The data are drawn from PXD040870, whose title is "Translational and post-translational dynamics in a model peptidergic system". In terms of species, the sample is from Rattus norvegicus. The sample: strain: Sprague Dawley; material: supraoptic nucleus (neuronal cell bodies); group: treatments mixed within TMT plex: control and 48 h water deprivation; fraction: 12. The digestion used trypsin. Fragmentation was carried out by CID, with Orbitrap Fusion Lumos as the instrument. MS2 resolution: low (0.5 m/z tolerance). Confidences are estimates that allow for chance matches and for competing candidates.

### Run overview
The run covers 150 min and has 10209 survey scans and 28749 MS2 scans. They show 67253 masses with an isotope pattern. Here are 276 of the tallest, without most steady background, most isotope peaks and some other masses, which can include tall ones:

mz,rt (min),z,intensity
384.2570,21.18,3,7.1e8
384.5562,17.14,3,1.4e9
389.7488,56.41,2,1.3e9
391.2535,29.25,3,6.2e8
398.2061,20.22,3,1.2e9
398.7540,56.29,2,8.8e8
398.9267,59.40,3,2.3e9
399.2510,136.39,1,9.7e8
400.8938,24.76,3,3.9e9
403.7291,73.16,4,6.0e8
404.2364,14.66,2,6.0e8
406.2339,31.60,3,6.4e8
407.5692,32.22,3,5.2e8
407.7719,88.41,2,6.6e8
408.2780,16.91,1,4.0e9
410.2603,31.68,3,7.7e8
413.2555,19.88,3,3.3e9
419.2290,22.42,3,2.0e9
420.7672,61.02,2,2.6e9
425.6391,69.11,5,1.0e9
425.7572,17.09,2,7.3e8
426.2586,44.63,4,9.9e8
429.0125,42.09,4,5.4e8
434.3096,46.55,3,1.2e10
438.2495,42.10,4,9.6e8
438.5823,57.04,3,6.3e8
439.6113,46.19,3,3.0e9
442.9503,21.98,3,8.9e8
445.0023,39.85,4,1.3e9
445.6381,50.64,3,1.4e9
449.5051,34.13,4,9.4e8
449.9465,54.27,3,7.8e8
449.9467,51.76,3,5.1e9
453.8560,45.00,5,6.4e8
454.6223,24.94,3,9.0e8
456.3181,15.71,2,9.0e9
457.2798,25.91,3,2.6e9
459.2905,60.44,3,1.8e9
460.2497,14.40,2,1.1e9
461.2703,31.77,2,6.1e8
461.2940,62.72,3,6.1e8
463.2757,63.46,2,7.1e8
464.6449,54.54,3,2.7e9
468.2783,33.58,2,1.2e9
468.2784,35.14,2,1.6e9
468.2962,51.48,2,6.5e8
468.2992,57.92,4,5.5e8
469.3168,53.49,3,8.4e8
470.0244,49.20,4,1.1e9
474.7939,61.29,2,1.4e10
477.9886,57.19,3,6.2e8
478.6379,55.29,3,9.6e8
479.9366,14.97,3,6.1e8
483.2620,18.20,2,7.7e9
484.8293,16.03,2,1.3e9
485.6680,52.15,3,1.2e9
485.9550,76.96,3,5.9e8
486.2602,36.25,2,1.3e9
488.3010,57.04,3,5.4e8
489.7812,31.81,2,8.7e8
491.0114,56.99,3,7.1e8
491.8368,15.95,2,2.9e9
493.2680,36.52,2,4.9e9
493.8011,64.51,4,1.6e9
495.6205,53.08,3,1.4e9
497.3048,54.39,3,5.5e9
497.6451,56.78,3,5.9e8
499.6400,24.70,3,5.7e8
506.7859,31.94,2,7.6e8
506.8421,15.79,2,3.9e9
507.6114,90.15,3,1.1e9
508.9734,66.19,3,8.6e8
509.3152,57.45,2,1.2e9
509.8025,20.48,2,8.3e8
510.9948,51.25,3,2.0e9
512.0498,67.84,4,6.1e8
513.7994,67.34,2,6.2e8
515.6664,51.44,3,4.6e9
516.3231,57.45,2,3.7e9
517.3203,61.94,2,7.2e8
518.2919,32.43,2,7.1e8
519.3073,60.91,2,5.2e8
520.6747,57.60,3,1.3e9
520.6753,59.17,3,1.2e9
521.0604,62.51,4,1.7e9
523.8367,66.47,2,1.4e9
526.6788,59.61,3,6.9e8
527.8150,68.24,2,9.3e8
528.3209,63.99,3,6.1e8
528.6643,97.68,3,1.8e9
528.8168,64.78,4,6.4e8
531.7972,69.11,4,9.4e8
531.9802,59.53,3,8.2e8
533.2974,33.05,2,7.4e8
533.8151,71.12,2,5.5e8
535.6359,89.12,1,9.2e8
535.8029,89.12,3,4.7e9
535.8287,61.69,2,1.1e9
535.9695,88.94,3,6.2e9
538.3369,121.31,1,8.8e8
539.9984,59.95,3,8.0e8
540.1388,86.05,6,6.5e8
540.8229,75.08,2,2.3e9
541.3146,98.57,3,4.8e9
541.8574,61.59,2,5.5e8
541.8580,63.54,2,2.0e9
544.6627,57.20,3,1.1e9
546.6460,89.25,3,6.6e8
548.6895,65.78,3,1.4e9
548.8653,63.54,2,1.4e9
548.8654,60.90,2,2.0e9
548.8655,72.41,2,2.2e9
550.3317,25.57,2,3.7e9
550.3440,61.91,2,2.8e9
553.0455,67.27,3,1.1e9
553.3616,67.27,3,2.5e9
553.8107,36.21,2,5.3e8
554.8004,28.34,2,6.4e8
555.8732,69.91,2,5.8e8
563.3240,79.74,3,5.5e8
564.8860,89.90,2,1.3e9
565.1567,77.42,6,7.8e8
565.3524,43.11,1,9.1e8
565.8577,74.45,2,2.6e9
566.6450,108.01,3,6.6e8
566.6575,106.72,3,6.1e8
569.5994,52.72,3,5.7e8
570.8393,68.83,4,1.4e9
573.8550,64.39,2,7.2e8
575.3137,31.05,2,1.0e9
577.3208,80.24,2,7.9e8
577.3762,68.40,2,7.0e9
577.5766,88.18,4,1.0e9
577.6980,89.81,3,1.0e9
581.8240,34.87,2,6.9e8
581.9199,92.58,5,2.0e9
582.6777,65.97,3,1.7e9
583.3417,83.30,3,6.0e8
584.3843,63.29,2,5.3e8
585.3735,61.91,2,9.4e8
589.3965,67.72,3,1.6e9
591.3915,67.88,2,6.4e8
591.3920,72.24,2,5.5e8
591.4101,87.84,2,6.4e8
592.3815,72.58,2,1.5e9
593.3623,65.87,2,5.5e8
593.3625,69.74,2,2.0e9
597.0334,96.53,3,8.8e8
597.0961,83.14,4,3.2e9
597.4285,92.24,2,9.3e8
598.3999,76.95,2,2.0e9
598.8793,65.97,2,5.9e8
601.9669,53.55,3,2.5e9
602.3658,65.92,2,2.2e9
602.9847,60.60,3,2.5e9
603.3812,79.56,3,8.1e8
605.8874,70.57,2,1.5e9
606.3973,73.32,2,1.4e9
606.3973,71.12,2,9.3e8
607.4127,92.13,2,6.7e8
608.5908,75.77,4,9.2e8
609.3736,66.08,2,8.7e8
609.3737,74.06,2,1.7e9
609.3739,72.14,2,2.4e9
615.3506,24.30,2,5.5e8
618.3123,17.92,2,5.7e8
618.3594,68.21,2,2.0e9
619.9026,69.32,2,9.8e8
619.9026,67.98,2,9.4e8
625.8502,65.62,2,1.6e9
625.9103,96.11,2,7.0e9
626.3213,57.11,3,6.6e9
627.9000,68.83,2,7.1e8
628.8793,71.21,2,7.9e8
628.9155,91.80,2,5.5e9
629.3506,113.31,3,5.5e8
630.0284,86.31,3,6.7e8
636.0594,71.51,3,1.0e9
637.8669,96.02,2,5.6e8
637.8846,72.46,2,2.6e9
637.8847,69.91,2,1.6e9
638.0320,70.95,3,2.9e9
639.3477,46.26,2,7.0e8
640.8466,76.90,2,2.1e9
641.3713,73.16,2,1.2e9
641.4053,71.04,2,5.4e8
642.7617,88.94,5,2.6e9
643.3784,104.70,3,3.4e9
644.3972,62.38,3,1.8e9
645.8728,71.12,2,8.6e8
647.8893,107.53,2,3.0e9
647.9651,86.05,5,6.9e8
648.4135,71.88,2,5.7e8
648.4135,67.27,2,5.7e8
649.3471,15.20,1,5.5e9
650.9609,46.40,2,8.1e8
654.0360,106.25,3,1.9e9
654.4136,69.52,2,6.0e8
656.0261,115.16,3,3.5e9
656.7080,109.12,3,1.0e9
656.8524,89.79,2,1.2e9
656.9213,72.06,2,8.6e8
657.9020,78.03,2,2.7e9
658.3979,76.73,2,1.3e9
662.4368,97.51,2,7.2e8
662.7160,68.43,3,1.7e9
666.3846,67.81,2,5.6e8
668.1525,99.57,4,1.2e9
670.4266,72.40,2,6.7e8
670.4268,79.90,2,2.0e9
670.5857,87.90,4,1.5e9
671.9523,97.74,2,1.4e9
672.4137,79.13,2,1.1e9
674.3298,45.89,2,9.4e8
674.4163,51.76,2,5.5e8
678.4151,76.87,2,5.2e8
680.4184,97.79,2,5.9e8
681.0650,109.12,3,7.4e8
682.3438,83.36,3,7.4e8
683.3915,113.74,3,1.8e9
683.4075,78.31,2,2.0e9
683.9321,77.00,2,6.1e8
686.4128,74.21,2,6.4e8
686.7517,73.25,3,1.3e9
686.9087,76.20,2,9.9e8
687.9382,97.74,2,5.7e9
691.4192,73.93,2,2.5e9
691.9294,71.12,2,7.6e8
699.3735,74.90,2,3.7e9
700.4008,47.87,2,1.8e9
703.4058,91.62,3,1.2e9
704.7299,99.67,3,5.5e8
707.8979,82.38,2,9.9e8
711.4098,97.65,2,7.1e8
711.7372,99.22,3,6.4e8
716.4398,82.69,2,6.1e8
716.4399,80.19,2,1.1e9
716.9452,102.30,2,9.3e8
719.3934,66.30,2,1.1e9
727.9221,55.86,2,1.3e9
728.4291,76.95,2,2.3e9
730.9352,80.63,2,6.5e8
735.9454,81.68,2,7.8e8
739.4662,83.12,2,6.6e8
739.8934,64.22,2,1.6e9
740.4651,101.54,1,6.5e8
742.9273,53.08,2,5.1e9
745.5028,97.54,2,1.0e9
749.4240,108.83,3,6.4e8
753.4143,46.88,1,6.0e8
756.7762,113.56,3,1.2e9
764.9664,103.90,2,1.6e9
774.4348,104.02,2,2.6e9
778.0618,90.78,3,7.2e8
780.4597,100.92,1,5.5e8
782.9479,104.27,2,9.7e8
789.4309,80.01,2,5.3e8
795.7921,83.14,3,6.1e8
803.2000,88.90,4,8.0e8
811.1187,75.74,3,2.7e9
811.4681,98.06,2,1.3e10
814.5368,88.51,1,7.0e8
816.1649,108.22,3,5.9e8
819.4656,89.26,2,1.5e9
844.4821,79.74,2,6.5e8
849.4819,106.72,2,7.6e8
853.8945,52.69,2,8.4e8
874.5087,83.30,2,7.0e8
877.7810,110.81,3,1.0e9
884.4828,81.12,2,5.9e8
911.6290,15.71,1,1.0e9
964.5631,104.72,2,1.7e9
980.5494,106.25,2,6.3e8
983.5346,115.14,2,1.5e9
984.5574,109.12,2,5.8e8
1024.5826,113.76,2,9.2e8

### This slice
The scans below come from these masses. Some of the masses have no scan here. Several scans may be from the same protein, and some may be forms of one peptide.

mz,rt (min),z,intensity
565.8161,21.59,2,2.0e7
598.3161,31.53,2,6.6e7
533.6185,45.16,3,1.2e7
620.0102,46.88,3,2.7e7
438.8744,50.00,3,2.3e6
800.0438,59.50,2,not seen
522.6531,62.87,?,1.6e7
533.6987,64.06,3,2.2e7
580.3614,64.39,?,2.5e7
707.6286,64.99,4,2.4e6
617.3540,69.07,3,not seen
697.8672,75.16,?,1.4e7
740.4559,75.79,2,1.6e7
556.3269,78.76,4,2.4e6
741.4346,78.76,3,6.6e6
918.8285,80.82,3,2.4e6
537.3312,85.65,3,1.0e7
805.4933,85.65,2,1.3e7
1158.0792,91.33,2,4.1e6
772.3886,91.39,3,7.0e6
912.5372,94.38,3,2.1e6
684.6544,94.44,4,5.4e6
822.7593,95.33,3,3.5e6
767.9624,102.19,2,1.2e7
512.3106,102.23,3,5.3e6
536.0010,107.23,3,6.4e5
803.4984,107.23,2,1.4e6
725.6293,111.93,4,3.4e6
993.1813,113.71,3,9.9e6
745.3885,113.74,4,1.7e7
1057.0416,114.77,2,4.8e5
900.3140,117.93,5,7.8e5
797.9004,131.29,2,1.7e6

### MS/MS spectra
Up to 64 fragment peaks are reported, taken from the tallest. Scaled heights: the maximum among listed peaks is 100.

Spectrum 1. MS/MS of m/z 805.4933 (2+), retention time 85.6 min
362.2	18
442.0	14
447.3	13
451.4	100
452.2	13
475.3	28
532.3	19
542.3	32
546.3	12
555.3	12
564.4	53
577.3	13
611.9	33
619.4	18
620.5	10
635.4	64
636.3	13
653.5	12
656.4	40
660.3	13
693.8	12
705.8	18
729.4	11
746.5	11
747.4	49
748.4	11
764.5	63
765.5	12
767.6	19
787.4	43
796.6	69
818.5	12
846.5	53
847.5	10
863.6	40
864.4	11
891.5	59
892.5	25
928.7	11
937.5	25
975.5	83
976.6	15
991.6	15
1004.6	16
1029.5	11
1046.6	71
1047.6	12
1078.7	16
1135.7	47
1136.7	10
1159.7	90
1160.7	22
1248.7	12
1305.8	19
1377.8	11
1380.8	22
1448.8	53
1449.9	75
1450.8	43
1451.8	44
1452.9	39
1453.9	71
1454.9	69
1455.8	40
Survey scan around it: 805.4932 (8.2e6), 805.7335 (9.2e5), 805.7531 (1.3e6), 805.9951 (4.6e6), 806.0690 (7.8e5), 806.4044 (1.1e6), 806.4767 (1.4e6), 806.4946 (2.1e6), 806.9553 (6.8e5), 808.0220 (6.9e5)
Peak annotations: 451.4 = y1, 1159.7 = b9, 975.5 = b7, 1046.6 = b8, 796.6 = precursor-H2O++, 635.4 = y3, 764.5 = y4, 564.4 = y2, 846.5 = b6, 747.4 = b5, 1135.7 = y8, 863.6 = y5, 475.3 = b2, 1160.7 = b9 isotope, 532.3 = b3, 619.4 = b4, 362.2 = b1, 1078.7 = y7, 976.6 = b7 isotope, 991.6 = y6, 447.3 = a2, 636.3 = y3 isotope, 452.2 = y1 isotope, 1047.6 = b8 isotope, 1248.7 = y9, 765.5 = y4 isotope, 818.5 = a6, 546.3 = y2-H2O, 746.5 = y4-H2O, 729.4 = b5-H2O, 748.4 = b5 isotope, 864.4 = y5 isotope, 847.5 = b6 isotope, 1136.7 = y8 isotope
ID: (+304.21)-GLGSQVEALK(+304.21) (confidence 99%)

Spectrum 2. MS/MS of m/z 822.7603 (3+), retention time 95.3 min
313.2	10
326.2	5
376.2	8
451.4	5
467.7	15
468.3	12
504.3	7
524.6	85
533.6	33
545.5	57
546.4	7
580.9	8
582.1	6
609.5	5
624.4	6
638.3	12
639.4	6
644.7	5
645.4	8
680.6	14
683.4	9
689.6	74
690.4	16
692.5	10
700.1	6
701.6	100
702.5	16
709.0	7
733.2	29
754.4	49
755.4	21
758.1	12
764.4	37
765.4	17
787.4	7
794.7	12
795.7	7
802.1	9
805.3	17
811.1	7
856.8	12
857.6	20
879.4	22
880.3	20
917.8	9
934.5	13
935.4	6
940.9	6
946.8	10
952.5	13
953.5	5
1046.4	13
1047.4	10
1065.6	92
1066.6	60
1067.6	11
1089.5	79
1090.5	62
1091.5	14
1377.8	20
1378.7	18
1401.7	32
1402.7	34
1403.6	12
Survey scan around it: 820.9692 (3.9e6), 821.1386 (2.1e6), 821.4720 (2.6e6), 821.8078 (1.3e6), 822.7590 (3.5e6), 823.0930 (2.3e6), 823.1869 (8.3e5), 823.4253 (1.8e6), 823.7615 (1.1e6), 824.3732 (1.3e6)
Peak annotations: 701.6 = y15++, 1065.6 = b7, 1089.5 = y11, 689.6 = b11++, 1090.5 = y11 isotope, 1066.6 = b7 isotope, 545.5 = y11++, 754.4 = b4, 764.4 = y8, 1402.7 = y15 isotope, 1401.7 = y15, 879.4 = y9, 755.4 = b4 isotope, 1377.8 = b11, 1378.7 = b11 isotope, 765.4 = y8 isotope, 680.6 = b11-H2O++, 934.5 = b6-H2O, 1046.4 = b18++, 952.5 = b6, 794.7 = b13++, 468.3 = b1, 758.1 = y16++, 856.8 = y18++, 692.5 = y15-H2O++, 683.4 = b3, 580.9 = y12++, 376.2 = y4, 504.3 = y6, 953.5 = b6 isotope, 609.5 = y13++
ID: (+304.21)-YSQAPTLPSGAPLDPYGAGSGR (confidence 99%)

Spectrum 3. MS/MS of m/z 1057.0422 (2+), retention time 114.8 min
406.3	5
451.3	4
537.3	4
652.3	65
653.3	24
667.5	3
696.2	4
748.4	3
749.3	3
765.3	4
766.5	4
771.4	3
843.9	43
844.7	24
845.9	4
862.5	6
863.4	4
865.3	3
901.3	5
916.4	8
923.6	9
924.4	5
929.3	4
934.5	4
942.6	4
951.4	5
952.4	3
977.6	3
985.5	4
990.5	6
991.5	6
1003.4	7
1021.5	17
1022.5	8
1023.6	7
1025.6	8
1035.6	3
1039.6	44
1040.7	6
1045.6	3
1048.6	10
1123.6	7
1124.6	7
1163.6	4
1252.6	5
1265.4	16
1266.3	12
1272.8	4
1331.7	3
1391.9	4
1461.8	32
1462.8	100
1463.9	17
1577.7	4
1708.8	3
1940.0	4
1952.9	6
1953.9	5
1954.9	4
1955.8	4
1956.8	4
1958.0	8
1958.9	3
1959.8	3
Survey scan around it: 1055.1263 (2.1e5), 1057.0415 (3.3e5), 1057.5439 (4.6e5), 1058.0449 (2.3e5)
Peak annotations: 652.3 = b3, 1461.8 = y12, 653.3 = b3 isotope, 1123.6 = y9, 862.5 = b5, 990.5 = b6, 951.4 = y7, 406.3 = b1, 537.3 = b2, 863.4 = b5 isotope, 451.3 = y3, 765.3 = y5, 934.5 = y7-NH3, 952.4 = y7 isotope, 1331.7 = b10-NH3, 748.4 = y5-NH3
ID: (+304.21)-TMDPLQTASVQWFER (confidence 99%)

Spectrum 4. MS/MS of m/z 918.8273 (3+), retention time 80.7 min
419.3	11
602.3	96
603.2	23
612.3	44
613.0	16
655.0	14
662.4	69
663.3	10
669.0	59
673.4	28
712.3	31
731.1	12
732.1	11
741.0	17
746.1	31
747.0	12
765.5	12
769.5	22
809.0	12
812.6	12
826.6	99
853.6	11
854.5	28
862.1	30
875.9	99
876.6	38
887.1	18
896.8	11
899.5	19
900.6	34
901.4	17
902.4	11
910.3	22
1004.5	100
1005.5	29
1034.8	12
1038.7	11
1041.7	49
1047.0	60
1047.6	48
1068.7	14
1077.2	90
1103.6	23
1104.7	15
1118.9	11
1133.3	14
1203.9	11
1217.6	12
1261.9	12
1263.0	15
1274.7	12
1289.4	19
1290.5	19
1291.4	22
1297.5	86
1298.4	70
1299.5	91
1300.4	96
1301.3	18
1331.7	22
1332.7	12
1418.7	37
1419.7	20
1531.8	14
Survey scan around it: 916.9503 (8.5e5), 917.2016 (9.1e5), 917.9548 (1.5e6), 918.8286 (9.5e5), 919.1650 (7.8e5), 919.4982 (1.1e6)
Peak annotations: 1004.5 = y10, 875.9 = b12++, 826.6 = b11++, 602.3 = y6, 1077.2 = b16++, 662.4 = b4, 1047.0 = y18++, 669.0 = b7++, 1041.7 = b15++, 612.3 = b6++, 1418.7 = y15, 712.3 = b8++, 1005.5 = y10 isotope, 673.4 = y7, 603.2 = y6 isotope, 1103.6 = y11, 769.5 = b10++, 1331.7 = y14, 1419.7 = y15 isotope, 899.5 = y9-H2O, 741.0 = b9++, 1133.3 = y20++, 1531.8 = y16, 1217.6 = y12, 1332.7 = y14 isotope, 1274.7 = y13, 419.3 = b1, 1203.9 = b19++, 663.3 = b4 isotope
ID: (+304.21)-NAGDK(+304.21)EISGGNVSPFAPGVSSR (confidence 99%)

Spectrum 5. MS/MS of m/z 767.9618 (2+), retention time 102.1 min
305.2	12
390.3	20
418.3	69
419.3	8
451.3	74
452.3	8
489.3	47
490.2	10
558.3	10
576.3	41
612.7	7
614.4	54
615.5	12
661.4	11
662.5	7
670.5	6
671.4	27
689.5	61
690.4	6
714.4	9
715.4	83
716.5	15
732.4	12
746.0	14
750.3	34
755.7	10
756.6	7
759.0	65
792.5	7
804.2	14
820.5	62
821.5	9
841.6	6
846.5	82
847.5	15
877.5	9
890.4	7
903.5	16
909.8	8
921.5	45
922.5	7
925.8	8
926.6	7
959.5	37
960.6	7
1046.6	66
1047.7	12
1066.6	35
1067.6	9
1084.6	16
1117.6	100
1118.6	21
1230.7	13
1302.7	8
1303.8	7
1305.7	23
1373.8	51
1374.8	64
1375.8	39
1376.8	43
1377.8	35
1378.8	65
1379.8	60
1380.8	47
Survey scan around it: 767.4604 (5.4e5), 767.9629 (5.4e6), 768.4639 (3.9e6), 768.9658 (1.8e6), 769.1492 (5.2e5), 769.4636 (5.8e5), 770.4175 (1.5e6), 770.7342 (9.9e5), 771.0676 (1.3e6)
Peak annotations: 1117.6 = y7, 715.4 = y3, 846.5 = y4, 451.3 = y1, 418.3 = b1, 1046.6 = y6, 759.0 = precursor-H2O++, 820.5 = b5, 689.5 = b4, 614.4 = y2, 489.3 = b2, 921.5 = b6, 576.3 = b3, 959.5 = y5, 1066.6 = b7-H2O, 671.4 = b4-H2O, 1118.6 = y7 isotope, 390.3 = a1, 903.5 = b6-H2O, 1084.6 = b7, 847.5 = y4 isotope, 716.5 = y3 isotope, 615.5 = y2 isotope, 1047.7 = y6 isotope, 661.4 = a4, 490.2 = b2 isotope, 558.3 = b3-H2O, 1067.6 = b7-H2O isotope, 821.5 = b5 isotope, 452.3 = y1 isotope, 419.3 = b1 isotope, 922.5 = b6 isotope, 792.5 = a5, 960.6 = y5 isotope, 690.4 = b4 isotope
ID: (+304.21)-LASLMTYK(+304.21) (confidence 99%)

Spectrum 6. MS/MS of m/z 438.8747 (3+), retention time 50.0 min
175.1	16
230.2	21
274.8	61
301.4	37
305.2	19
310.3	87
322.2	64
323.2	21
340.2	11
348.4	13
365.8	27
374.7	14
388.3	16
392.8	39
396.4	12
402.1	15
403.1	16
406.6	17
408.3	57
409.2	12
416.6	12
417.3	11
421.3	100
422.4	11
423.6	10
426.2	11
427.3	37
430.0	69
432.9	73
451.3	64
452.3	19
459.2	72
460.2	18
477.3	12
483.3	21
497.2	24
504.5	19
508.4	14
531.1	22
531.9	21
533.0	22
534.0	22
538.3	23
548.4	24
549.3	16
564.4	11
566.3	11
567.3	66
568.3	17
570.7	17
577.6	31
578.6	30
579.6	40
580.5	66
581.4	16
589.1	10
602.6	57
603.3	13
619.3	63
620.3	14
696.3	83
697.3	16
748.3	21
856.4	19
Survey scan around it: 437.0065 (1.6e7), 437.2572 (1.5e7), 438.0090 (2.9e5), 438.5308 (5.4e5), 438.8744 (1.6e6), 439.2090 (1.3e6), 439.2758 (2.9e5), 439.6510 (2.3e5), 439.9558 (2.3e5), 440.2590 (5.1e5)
Peak annotations: 310.3 = y4++, 696.3 = b3, 432.9 = precursor-H2O+++, 459.2 = y3, 567.3 = b2, 322.2 = y2, 619.3 = y4, 408.3 = a1, 497.2 = b5++, 748.3 = y5, 230.2 = y3++, 305.2 = y2-NH3, 856.4 = b4, 460.2 = y3 isotope, 568.3 = b2 isotope, 570.7 = b6++, 175.1 = y1, 697.3 = b3 isotope, 620.3 = y4 isotope, 374.7 = y5++
ID: (+304.21)-MMEC(+57.02)HFR (confidence 98%)

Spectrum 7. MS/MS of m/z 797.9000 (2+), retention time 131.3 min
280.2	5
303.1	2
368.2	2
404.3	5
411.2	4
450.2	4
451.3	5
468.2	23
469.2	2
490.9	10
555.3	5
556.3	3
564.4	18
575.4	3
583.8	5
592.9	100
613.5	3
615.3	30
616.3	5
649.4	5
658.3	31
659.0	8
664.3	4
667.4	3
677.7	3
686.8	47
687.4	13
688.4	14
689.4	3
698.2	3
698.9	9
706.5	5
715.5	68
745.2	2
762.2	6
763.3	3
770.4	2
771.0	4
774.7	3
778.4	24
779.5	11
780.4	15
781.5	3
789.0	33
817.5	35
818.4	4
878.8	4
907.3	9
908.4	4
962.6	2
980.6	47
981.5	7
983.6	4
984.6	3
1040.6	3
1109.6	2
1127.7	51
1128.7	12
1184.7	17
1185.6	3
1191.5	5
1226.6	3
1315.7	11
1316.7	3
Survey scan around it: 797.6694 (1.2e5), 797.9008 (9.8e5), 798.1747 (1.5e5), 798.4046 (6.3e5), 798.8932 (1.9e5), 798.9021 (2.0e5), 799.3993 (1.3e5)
Peak annotations: 1127.7 = b7, 980.6 = b6, 817.5 = b5, 789.0 = precursor-H2O++, 615.3 = y6, 778.4 = y7, 468.2 = y5, 1184.7 = b8, 688.4 = b4, 1128.7 = b7 isotope, 1315.7 = b9, 779.5 = y7 isotope, 907.3 = y8, 981.5 = b6 isotope, 1191.5 = y11, 404.3 = b1, 616.3 = y6 isotope, 280.2 = y3, 818.4 = b5 isotope, 411.2 = y4, 908.4 = y8 isotope, 450.2 = y5-H2O, 1185.6 = b8 isotope, 689.4 = b4 isotope, 1316.7 = b9 isotope, 575.4 = b3, 469.2 = y5 isotope, 962.6 = b6-H2O, 1109.6 = b7-H2O
ID: (+304.21)-VGNIEYFGMGGF (confidence 99%)

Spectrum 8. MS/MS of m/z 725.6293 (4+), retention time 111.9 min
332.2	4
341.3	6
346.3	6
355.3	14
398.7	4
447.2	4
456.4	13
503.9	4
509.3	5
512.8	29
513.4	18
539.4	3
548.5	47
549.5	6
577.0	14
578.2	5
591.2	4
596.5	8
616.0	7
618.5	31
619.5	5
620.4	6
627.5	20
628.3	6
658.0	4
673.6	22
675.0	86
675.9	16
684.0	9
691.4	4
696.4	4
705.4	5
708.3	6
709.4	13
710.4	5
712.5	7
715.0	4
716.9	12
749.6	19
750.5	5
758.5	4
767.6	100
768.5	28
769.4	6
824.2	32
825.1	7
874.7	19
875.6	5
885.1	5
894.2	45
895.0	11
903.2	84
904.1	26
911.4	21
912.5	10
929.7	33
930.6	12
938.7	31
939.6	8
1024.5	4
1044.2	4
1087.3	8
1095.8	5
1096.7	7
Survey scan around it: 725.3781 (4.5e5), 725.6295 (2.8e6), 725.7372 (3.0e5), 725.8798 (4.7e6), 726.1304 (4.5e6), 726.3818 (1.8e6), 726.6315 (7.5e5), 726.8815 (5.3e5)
Peak annotations: 767.6 = y14++, 903.2 = y17++, 548.5 = b8++, 929.7 = y18-H2O++, 824.2 = y15++, 938.7 = y18++, 512.8 = b7++, 673.6 = y12++, 911.4 = b6, 627.5 = b10++, 874.7 = y16++, 577.0 = b9++, 355.3 = b4++, 709.4 = b4, 456.4 = b6++, 912.5 = b6 isotope, 684.0 = b11++, 710.4 = b4 isotope, 509.3 = b2, 1024.5 = b7, 591.2 = y5, 691.4 = b4-H2O
ID: (+304.21)-GM(+15.99)SISDLAGTLSTDDLNALIAHAHR (confidence 99%)

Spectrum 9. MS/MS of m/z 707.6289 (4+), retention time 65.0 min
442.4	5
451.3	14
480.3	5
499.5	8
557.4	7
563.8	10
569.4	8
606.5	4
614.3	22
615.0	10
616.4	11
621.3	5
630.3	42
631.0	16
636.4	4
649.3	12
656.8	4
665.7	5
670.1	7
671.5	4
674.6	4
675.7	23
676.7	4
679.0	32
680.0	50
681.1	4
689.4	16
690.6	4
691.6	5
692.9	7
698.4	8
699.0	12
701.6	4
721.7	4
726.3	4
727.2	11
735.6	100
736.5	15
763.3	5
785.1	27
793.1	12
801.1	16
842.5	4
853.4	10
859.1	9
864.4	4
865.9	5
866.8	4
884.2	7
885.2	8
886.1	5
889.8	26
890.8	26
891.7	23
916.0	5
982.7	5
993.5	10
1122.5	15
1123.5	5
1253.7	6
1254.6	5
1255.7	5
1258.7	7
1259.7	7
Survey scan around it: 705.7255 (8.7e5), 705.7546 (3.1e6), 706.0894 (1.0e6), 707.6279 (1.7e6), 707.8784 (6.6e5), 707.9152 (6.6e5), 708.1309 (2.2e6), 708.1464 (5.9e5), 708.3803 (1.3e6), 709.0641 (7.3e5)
Peak annotations: 735.6 = y7++, 680.0 = b9++, 630.3 = b8++, 679.0 = y6++, 785.1 = y8++, 614.3 = y5++, 801.1 = b11++, 689.4 = y12+++, 1122.5 = b7, 451.3 = y1, 649.3 = b3, 727.2 = y13+++ or b10-H2O++, 993.5 = b6, 853.4 = y9++, 499.5 = y3++, 1259.7 = b8, 1123.5 = b7 isotope, 982.7 = y11++, 916.0 = b13++, 442.4 = y2++, 763.3 = b4, 864.4 = b5
ID: (+304.21)-N(+0.98)NDNTEEHVLETENK(+304.21)K(+304.21) (confidence 55%); alternatively (+304.21)-NN(+0.98)DNTEEHVLETENK(+304.21)K(+304.21) (confidence 35%); alternatively (+304.21)-NNDN(+0.98)TEEHVLETENK(+304.21)K(+304.21) (confidence 5%)
Positional isomers that this scan does not fully resolve.

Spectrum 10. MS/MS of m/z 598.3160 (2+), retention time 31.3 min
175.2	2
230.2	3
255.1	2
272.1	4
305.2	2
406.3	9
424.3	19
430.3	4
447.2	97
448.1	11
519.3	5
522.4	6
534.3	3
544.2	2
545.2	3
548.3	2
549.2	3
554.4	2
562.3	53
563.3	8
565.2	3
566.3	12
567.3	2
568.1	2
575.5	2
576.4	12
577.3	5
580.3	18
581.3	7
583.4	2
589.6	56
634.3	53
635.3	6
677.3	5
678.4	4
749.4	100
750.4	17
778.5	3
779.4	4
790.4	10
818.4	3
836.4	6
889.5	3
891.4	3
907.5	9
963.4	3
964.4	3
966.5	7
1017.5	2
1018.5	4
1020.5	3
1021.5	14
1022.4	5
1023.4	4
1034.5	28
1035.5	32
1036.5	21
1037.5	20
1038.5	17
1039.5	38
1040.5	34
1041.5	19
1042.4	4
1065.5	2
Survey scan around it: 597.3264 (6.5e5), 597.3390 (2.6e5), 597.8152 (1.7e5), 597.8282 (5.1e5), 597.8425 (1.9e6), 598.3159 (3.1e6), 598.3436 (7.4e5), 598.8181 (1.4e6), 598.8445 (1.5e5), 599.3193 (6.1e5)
Peak annotations: 749.4 = b4, 447.2 = y4, 589.6 = precursor-H2O++, 562.3 = y5, 634.3 = b3, 750.4 = b4 isotope, 1021.5 = b7, 448.1 = y4 isotope, 790.4 = y7, 406.3 = b1, 907.5 = b6, 563.3 = y5 isotope, 635.3 = b3 isotope, 836.4 = b5, 1022.4 = b7 isotope, 677.3 = y6, 519.3 = b2, 430.3 = y4-NH3, 272.1 = y2-NH3, 889.5 = b6-H2O, 545.2 = y5-NH3, 818.4 = b5-H2O, 544.2 = y5-H2O, 175.2 = y1
ID: (+304.21)-TLDDSANR (confidence 99%)

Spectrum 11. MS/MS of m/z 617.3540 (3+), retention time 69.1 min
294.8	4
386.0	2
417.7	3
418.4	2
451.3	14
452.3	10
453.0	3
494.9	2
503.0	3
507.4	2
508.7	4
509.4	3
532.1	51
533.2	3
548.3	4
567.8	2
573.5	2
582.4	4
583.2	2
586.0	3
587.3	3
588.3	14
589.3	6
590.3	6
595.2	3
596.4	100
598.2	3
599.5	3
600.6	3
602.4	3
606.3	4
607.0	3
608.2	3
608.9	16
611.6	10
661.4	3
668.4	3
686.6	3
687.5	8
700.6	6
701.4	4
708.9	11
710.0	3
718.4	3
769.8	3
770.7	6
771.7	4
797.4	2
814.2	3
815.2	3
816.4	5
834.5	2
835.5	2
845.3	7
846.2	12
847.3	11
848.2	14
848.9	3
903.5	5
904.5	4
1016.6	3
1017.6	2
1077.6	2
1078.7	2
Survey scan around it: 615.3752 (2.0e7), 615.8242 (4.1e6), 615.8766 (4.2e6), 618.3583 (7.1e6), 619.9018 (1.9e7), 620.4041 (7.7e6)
Peak annotations: 451.3 = y1, 588.3 = y2, 708.9 = y10++, 611.6 = precursor-H2O+++, 687.5 = y3, 589.3 = y2 isotope, 903.5 = b6, 548.3 = b2, 718.4 = b4, 1016.6 = b7, 661.4 = b3, 834.5 = y4, 1017.6 = b7 isotope
ID: (+304.21)-ENLGQGIM(+15.99)VHK(+304.21) (confidence 99%)

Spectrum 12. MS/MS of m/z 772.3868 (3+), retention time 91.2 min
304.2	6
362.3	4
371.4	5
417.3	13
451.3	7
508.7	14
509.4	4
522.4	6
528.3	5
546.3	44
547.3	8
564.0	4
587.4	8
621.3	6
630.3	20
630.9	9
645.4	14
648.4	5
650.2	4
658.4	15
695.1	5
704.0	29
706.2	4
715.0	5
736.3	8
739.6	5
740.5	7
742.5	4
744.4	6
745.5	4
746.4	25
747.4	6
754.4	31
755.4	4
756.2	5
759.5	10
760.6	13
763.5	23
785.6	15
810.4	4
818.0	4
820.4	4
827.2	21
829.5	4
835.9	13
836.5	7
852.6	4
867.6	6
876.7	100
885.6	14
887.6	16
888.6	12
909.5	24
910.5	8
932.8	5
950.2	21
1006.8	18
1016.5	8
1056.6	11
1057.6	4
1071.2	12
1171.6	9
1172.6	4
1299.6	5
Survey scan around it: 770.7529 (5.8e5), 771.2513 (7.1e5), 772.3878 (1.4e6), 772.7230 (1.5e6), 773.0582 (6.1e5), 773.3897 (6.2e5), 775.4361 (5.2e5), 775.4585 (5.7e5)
Peak annotations: 876.7 = b13-H2O++, 546.3 = y4, 704.0 = b10++, 746.4 = y6, 909.5 = y7, 950.2 = b14++, 827.2 = b12-H2O++, 630.3 = b9++, 1006.8 = b15++, 887.6 = b6, 658.4 = b4, 785.6 = b11++, 885.6 = b13++, 645.4 = y5, 508.7 = b7++, 417.3 = y3, 835.9 = b12++, 1071.2 = b16++, 888.6 = b6 isotope, 1056.6 = y8, 759.5 = b5, 1171.6 = y9, 910.5 = y7 isotope, 1016.5 = b7, 587.4 = b3, 547.3 = y4 isotope, 621.3 = b9-H2O++, 304.2 = y2, 747.4 = y6 isotope, 715.0 = y11++, 1299.6 = y10, 528.3 = y4-H2O, 362.3 = b1, 1057.6 = y8 isotope, 820.4 = y13-H2O++, 829.5 = y13++, 742.5 = b5-NH3, 1172.6 = y9 isotope
ID: (+304.21)-GPQATQEQDFYTVELER (confidence 99%)

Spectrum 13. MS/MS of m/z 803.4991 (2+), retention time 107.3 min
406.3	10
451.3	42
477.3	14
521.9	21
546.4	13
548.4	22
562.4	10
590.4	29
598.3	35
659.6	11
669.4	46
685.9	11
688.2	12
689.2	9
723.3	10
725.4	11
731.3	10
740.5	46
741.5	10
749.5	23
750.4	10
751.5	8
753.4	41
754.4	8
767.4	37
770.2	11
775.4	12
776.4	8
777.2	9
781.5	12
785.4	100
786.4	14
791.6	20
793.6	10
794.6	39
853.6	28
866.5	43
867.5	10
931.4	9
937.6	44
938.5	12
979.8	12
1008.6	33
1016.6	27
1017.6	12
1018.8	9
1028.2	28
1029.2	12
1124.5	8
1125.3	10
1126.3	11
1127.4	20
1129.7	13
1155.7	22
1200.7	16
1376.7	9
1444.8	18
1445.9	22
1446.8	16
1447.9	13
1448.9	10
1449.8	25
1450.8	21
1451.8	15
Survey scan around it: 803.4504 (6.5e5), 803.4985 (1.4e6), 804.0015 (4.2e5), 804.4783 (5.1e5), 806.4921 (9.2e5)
Peak annotations: 669.4 = y3, 740.5 = y4, 937.6 = b6, 866.5 = b5, 451.3 = y1, 753.4 = b4, 794.6 = precursor-H2O++, 598.3 = y2, 1008.6 = b7, 590.4 = b3, 853.6 = y5, 1016.6 = y6, 1155.7 = b8, 1200.7 = y8, 477.3 = b2, 1129.7 = y7, 1017.6 = y6 isotope, 938.5 = b6 isotope, 725.4 = a4, 406.3 = b1, 562.4 = a3, 867.5 = b5 isotope, 741.5 = y4 isotope, 754.4 = b4 isotope
ID: (+304.21)-TALYLAAFK(+304.21) (confidence 99%)

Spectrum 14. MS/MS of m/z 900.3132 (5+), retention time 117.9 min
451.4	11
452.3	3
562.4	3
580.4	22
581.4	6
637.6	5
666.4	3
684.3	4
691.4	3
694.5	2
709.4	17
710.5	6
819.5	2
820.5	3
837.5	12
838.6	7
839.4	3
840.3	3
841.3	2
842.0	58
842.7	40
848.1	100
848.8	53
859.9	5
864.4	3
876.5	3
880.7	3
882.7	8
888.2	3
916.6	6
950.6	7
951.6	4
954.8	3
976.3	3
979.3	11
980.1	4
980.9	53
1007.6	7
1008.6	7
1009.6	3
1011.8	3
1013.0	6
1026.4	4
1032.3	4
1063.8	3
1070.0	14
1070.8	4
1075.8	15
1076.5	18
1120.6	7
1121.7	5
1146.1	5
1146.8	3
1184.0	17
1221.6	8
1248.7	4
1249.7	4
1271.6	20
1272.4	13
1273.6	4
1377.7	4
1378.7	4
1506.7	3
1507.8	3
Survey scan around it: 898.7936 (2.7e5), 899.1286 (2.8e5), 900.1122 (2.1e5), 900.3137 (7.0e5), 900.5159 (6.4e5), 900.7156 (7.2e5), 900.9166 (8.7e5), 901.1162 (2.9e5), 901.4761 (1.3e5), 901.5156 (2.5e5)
Peak annotations: 848.1 = b15+++, 580.4 = y2, 1271.6 = b15++, 709.4 = y3, 1075.8 = a5 or b22+++, 1070.0 = b22-H2O+++ or b22-NH3+++, 837.5 = y4, 979.3 = y15++, 451.4 = y1, 950.6 = y5, 838.6 = y4 isotope, 710.5 = y3 isotope, 581.4 = y2 isotope, 951.6 = y5 isotope, 691.4 = y3-H2O, 562.4 = y2-H2O, 452.3 = y1 isotope, 1063.8 = y6, 819.5 = y4-H2O
ID: (+304.21)-K(+304.21)GVPIIFADELDDSK(+304.21)PPPSSSMPLILQEEK(+304.21) (confidence 90%)

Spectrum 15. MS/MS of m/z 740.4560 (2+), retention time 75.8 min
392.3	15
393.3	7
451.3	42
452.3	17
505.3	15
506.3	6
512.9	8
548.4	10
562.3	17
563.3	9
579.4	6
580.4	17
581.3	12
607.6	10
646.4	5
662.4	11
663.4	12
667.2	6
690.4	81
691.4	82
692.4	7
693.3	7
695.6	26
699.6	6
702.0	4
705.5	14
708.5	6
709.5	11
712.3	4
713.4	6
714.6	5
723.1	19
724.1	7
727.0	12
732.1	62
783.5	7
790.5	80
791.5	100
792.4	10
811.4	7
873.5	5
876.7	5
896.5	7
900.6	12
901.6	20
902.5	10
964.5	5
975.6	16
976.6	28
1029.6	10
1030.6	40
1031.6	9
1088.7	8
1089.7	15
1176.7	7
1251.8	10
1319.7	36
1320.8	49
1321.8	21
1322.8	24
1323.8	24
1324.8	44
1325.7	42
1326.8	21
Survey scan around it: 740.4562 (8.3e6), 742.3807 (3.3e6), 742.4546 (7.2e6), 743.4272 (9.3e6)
Peak annotations: 690.4 = b4, 790.5 = y4, 451.3 = y1, 901.6 = y5-NH3, 580.4 = y2, 452.3 = y1 isotope, 562.3 = b3, 975.6 = y6, 392.3 = b1, 505.3 = b2, 900.6 = b6, 662.4 = a4, 1029.6 = b7, 902.5 = y5-NH3 isotope, 1088.7 = y7, 693.3 = y3, 506.3 = b2 isotope
ID: (+304.21)-SLGQPLEK(+304.21) (confidence 99%)

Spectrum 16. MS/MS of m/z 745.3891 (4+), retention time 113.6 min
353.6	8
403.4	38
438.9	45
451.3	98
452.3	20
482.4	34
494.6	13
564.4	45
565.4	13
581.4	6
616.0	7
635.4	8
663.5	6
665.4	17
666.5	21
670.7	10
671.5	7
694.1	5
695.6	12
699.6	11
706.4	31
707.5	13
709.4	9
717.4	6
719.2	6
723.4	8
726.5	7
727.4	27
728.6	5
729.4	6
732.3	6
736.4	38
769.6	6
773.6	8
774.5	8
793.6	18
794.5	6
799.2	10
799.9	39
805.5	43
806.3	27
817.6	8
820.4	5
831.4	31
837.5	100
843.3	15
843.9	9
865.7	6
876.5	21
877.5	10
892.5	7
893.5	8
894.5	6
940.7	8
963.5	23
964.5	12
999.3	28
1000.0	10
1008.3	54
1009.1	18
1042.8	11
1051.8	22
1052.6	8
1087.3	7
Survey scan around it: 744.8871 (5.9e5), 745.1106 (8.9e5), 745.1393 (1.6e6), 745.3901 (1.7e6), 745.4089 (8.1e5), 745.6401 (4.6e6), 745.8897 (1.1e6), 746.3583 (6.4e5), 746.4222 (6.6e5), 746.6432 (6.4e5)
Peak annotations: 451.3 = y1, 1008.3 = y15++, 438.9 = b7++, 564.4 = y2, 805.5 = b6, 482.4 = b8++, 706.4 = b5, 963.5 = b8, 1051.8 = y16++, 876.5 = b7, 452.3 = y1 isotope, 793.6 = y4, 665.4 = y3, 565.4 = y2 isotope, 707.5 = b5 isotope, 964.5 = b8 isotope, 877.5 = b7 isotope, 635.4 = b4, 940.7 = b16++, 1087.3 = y17++, 616.0 = b11-H2O++, 794.5 = y4 isotope, 865.7 = y12++
ID: (+304.21)-AGMAAVASPTSNC(+57.02)DLESFAQTLK(+304.21) with an M+1 precursor (confidence 99%)

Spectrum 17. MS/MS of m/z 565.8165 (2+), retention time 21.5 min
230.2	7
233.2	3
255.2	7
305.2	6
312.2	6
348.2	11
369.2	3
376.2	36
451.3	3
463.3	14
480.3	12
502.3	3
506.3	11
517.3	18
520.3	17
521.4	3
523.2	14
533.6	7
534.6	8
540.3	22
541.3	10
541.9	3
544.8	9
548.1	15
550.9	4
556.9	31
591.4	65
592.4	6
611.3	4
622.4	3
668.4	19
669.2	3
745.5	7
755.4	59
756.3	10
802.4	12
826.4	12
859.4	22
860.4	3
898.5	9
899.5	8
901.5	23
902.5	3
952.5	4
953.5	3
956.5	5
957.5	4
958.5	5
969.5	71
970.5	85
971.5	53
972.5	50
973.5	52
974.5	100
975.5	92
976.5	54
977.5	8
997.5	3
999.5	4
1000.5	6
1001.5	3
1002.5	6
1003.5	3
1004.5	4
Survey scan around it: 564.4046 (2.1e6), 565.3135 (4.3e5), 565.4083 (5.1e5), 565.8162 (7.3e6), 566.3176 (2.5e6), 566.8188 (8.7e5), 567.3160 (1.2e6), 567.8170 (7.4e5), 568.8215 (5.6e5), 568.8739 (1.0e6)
Peak annotations: 591.4 = b4, 755.4 = y9, 376.2 = b1, 556.9 = precursor-H2O++, 540.3 = y6, 859.4 = b8, 668.4 = y8, 520.3 = b3, 463.3 = b2, 523.2 = y6-NH3, 802.4 = b7, 348.2 = a1, 756.3 = y9 isotope, 541.3 = y6 isotope, 745.5 = b6, 255.2 = y2-NH3, 312.2 = y3-NH3, 592.4 = b4 isotope, 956.5 = b9, 611.3 = y7, 957.5 = b9 isotope, 521.4 = b3 isotope, 860.4 = b8 isotope, 669.2 = y8 isotope, 502.3 = b3-H2O
ID: (+304.21)-ASGAPGGGPR (confidence 99%)

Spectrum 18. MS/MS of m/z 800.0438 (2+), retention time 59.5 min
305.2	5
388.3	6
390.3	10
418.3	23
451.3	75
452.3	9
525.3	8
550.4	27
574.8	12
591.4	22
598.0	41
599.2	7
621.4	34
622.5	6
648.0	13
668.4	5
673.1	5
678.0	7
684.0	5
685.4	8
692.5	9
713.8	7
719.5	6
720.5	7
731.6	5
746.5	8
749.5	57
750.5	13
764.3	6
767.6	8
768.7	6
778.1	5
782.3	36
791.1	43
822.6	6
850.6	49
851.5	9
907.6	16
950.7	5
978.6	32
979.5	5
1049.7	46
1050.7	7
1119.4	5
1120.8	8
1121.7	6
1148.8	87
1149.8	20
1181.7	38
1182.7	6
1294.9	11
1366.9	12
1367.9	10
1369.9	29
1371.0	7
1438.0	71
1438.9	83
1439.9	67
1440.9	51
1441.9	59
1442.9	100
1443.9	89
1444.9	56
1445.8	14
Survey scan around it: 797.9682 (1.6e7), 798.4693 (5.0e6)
Peak annotations: 1148.8 = b6, 451.3 = y1, 749.5 = y5, 850.6 = b2, 1049.7 = b5, 791.1 = precursor-H2O++, 1181.7 = y6, 621.4 = y3, 978.6 = b4, 550.4 = y2, 418.3 = b1, 591.4 = y6++, 1149.8 = b6 isotope, 907.6 = b3, 750.5 = y5 isotope, 574.8 = b6++, 390.3 = a1, 452.3 = y1 isotope, 851.5 = b2 isotope, 692.5 = y4, 1120.8 = a6, 525.3 = b5++, 1050.7 = b5 isotope, 822.6 = a2, 1182.7 = y6 isotope, 622.5 = y3 isotope, 979.5 = b4 isotope, 950.7 = a4
ID: (+304.21)-LK(+304.21)GAAVK(+304.21) (confidence 99%)

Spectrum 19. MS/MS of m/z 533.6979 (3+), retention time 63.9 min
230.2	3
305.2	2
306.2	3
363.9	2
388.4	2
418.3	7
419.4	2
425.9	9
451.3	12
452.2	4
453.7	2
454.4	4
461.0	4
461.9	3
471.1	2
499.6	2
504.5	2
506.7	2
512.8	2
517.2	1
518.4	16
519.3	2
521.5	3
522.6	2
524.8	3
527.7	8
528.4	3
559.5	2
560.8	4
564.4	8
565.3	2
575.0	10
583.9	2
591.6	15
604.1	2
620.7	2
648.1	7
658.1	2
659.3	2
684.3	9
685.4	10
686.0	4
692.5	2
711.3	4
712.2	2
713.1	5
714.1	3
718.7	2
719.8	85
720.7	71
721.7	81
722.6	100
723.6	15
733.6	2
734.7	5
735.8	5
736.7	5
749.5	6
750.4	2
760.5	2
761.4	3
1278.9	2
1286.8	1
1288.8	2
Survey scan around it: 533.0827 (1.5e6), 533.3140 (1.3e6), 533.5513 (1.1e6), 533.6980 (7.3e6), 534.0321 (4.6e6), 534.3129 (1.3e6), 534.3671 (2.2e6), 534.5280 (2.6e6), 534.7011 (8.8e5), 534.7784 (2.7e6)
The same neutral mass as scan 18, in a different charge state, but 4 min later. The peaks in common include scan 18's b1, b6++, y1, y4, y5 and y6++.
Peak annotations: 591.6 = y6++, 451.3 = y1, 575.0 = b6++, 425.9 = b2++, 418.3 = b1, 749.5 = y5, 454.4 = b3++, 452.2 = y1 isotope, 419.4 = b1 isotope, 750.4 = y5 isotope, 692.5 = y4
ID: (+304.21)-LK(+304.21)GAAVK(+304.21) (confidence 85%)

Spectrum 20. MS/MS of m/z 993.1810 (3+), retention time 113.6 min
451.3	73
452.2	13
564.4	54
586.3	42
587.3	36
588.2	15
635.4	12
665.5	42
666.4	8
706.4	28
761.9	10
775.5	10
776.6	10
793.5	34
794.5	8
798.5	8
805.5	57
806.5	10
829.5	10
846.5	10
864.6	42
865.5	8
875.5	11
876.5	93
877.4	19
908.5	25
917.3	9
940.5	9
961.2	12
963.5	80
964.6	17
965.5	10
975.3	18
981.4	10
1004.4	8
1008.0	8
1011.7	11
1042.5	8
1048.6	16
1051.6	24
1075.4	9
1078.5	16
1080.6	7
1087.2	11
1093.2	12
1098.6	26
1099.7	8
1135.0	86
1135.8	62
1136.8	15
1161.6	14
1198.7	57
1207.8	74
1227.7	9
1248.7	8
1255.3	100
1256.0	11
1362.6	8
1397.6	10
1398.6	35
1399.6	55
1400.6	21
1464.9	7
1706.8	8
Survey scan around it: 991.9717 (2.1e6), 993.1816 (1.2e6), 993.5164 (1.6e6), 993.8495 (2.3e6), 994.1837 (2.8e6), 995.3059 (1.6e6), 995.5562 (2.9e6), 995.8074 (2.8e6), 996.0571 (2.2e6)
Peak annotations: 1255.3 = b22-H2O++, 876.5 = b7, 963.5 = b8, 1207.8 = y20++ or b21++, 451.3 = y1, 1198.7 = b21-H2O++ or y20-H2O++, 805.5 = b6, 564.4 = y2, 864.6 = y5, 665.5 = y3, 793.5 = y4, 706.4 = b5, 1098.6 = y7, 1051.6 = y16++, 877.4 = b7 isotope, 964.6 = b8 isotope, 1048.6 = b18-H2O++, 1161.6 = b10, 452.2 = y1 isotope, 635.4 = b4, 1093.2 = b19++, 1087.2 = y17++, 1011.7 = y6, 846.5 = y5-H2O, 775.5 = y4-H2O, 761.9 = b13++, 806.5 = b6 isotope, 940.5 = b16++, 1227.7 = y8, 1008.0 = y15++, 1042.5 = b9-H2O or y16-H2O++, 1362.6 = b12, 1099.7 = y7 isotope, 1248.7 = b11, 666.4 = y3 isotope, 794.5 = y4 isotope, 1080.6 = y7-H2O
ID: (+304.21)-AGMAAVASPTSNC(+57.02)DLESFAQTLK(+304.21) (confidence 99%)

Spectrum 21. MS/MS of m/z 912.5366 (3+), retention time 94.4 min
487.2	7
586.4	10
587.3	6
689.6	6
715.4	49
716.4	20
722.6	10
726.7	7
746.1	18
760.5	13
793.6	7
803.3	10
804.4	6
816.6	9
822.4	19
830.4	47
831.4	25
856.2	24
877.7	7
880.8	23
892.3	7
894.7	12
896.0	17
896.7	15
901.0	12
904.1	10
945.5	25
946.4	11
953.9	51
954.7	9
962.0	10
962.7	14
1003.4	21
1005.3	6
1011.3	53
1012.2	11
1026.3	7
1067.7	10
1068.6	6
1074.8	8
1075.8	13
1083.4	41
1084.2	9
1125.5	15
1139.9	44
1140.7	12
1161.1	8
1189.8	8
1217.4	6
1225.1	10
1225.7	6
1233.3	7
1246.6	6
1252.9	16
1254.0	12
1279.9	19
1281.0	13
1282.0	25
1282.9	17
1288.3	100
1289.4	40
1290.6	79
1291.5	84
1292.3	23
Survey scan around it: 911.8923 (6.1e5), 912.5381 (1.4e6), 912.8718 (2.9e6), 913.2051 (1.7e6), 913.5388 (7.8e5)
Peak annotations: 1011.3 = b13++, 953.9 = b12++, 715.4 = y6, 830.4 = y7, 1139.9 = y14++, 1083.4 = y13++, 831.4 = y7 isotope, 945.5 = y8, 856.2 = y17+++, 716.4 = y6 isotope, 822.4 = y16+++, 746.1 = y10++, 896.0 = b11++, 1125.5 = b15++, 1075.8 = b14++, 946.4 = y8 isotope, 586.4 = y5, 1225.1 = b17++, 722.6 = y13+++, 962.0 = y11++, 1161.1 = b16++, 1026.3 = y12++, 487.2 = y4, 689.6 = y9++
ID: GLTSVINQK(+304.21)LK(+304.21)DDEVAQLR (confidence 99%)

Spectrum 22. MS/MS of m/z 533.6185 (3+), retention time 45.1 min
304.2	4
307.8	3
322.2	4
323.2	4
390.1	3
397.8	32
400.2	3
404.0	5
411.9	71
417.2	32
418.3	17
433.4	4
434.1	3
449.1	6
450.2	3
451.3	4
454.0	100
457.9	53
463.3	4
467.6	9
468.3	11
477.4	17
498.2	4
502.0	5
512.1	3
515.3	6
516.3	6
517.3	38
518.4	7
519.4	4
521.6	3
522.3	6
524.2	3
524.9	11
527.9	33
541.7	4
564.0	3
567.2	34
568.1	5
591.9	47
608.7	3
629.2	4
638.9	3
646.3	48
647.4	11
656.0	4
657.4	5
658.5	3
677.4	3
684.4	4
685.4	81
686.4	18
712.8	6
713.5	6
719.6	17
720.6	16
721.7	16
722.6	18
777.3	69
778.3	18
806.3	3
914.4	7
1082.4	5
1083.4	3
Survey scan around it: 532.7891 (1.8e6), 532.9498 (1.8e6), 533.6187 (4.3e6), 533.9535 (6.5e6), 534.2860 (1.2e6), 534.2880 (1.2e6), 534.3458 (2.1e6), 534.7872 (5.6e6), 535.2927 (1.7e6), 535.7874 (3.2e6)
Peak annotations: 685.4 = b4, 411.9 = b5++, 777.3 = y6, 457.9 = y7++, 646.3 = y5, 517.3 = b2, 527.9 = precursor-H2O+++, 417.2 = y3, 686.4 = b4 isotope, 778.3 = y6 isotope, 477.4 = b6++, 647.4 = y5 isotope, 468.3 = b6-H2O++, 518.4 = b2 isotope, 914.4 = y7, 712.8 = b10++, 1082.4 = y9, 656.0 = b9++, 629.2 = y5-NH3, 541.7 = y9++, 400.2 = y3-NH3, 1083.4 = y9 isotope
ID: (+304.21)-IVPAHMNDQNR (confidence 99%)

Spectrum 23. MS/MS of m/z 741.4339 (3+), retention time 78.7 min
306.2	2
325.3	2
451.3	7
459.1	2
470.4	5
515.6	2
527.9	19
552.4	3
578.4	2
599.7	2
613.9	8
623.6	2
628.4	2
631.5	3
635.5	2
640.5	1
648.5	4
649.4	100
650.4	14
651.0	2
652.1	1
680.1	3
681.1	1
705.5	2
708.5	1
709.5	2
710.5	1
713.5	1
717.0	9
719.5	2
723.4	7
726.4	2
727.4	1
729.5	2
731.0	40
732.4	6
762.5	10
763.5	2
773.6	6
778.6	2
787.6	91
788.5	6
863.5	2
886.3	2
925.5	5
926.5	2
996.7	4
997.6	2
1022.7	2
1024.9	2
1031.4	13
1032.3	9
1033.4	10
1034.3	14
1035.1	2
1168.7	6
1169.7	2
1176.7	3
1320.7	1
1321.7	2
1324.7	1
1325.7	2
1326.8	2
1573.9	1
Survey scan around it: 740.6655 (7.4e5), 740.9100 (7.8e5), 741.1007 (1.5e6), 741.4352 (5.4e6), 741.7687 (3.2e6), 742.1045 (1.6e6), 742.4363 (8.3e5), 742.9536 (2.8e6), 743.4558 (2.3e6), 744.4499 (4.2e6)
Peak annotations: 649.4 = y3, 787.6 = b9++, 731.0 = b8++, 527.9 = b4++, 650.4 = y3 isotope, 762.5 = y4, 613.9 = b6++, 451.3 = y1, 1168.7 = y8, 470.4 = b3++, 925.5 = y5, 996.7 = y6, 552.4 = y2, 631.5 = y3-H2O, 578.4 = b5++, 763.5 = y4 isotope, 325.3 = y3++, 778.6 = b9-H2O++, 1169.7 = y8 isotope, 997.6 = y6 isotope, 926.5 = y5 isotope, 1573.9 = b9
ID: (+304.21)-SK(+304.21)DDTAAYLPTK(+304.21) (confidence 99%)

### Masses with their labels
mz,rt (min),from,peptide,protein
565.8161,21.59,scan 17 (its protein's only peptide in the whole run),(+304.21)-ASGAPGGGPR,Elp4 (rests on one peptide)
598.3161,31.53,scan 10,(+304.21)-TLDDSANR,Adsl
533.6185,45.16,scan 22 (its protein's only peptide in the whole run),(+304.21)-IVPAHMNDQNR,Alg9 (rests on one peptide)
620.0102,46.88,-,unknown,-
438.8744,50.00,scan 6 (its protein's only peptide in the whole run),(+304.21)-MMEC(+57.02)HFR,Trmu (rests on one peptide)
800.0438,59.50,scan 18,(+304.21)-LK(+304.21)GAAVK(+304.21),Camk2a
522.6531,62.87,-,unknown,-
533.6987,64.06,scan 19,(+304.21)-LK(+304.21)GAAVK(+304.21),Camk2a
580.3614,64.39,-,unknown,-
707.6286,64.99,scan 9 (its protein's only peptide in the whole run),(+304.21)-N(+0.98)NDNTEEHVLETENK(+304.21)K(+304.21) (site uncertain),Bcap29 (rests on one peptide)
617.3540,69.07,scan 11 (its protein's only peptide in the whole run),(+304.21)-ENLGQGIM(+15.99)VHK(+304.21),Ephx1 (rests on one peptide)
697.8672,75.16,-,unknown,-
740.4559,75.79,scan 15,(+304.21)-SLGQPLEK(+304.21),Exoc1
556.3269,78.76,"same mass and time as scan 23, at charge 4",(+304.21)-SK(+304.21)DDTAAYLPTK(+304.21),Heatr5b
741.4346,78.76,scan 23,(+304.21)-SK(+304.21)DDTAAYLPTK(+304.21),Heatr5b
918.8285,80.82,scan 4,(+304.21)-NAGDK(+304.21)EISGGNVSPFAPGVSSR,Heatr5b
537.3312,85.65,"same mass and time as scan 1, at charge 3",(+304.21)-GLGSQVEALK(+304.21),Dip2b
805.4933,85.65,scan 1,(+304.21)-GLGSQVEALK(+304.21),Dip2b
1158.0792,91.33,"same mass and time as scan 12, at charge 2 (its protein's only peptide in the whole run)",(+304.21)-GPQATQEQDFYTVELER,Magi1 (rests on one peptide)
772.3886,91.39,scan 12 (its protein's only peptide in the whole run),(+304.21)-GPQATQEQDFYTVELER,Magi1 (rests on one peptide)
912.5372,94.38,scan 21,GLTSVINQK(+304.21)LK(+304.21)DDEVAQLR,Ldhb
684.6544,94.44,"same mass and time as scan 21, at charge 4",GLTSVINQK(+304.21)LK(+304.21)DDEVAQLR,Ldhb
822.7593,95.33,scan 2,(+304.21)-YSQAPTLPSGAPLDPYGAGSGR,Ppfia3
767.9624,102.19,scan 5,(+304.21)-LASLMTYK(+304.21),Glud1
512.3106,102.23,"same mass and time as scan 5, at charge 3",(+304.21)-LASLMTYK(+304.21),Glud1
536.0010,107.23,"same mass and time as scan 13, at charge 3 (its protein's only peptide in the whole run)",(+304.21)-TALYLAAFK(+304.21),Uncharacterized protein RGD1561893_predicted (A6IP01) (rests on one peptide)
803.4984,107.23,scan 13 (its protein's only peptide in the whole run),(+304.21)-TALYLAAFK(+304.21),Uncharacterized protein RGD1561893_predicted (A6IP01) (rests on one peptide)
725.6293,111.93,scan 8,(+304.21)-GM(+15.99)SISDLAGTLSTDDLNALIAHAHR,Immt
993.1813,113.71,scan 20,(+304.21)-AGMAAVASPTSNC(+57.02)DLESFAQTLK(+304.21),Slc27a4
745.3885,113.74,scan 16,(+304.21)-AGMAAVASPTSNC(+57.02)DLESFAQTLK(+304.21) with an M+1 precursor,Slc27a4
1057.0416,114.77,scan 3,(+304.21)-TMDPLQTASVQWFER,Adsl
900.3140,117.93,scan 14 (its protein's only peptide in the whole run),(+304.21)-K(+304.21)GVPIIFADELDDSK(+304.21)PPPSSSMPLILQEEK(+304.21),Dag1 (rests on one peptide)
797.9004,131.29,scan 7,(+304.21)-VGNIEYFGMGGF,Atp1b1

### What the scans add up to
- Scans 3 and 10: 2 peptides of Adenylosuccinate lyase (Adsl, A6HSY1). These scans cover residues 315-337 of its 484 residues.
- Scans 4 and 23: 2 peptides of HEAT repeat containing 5B (Heatr5b, A0ABK0LGW6). These scans cover residues 109-120 and 1119-1140 of its 2078 residues.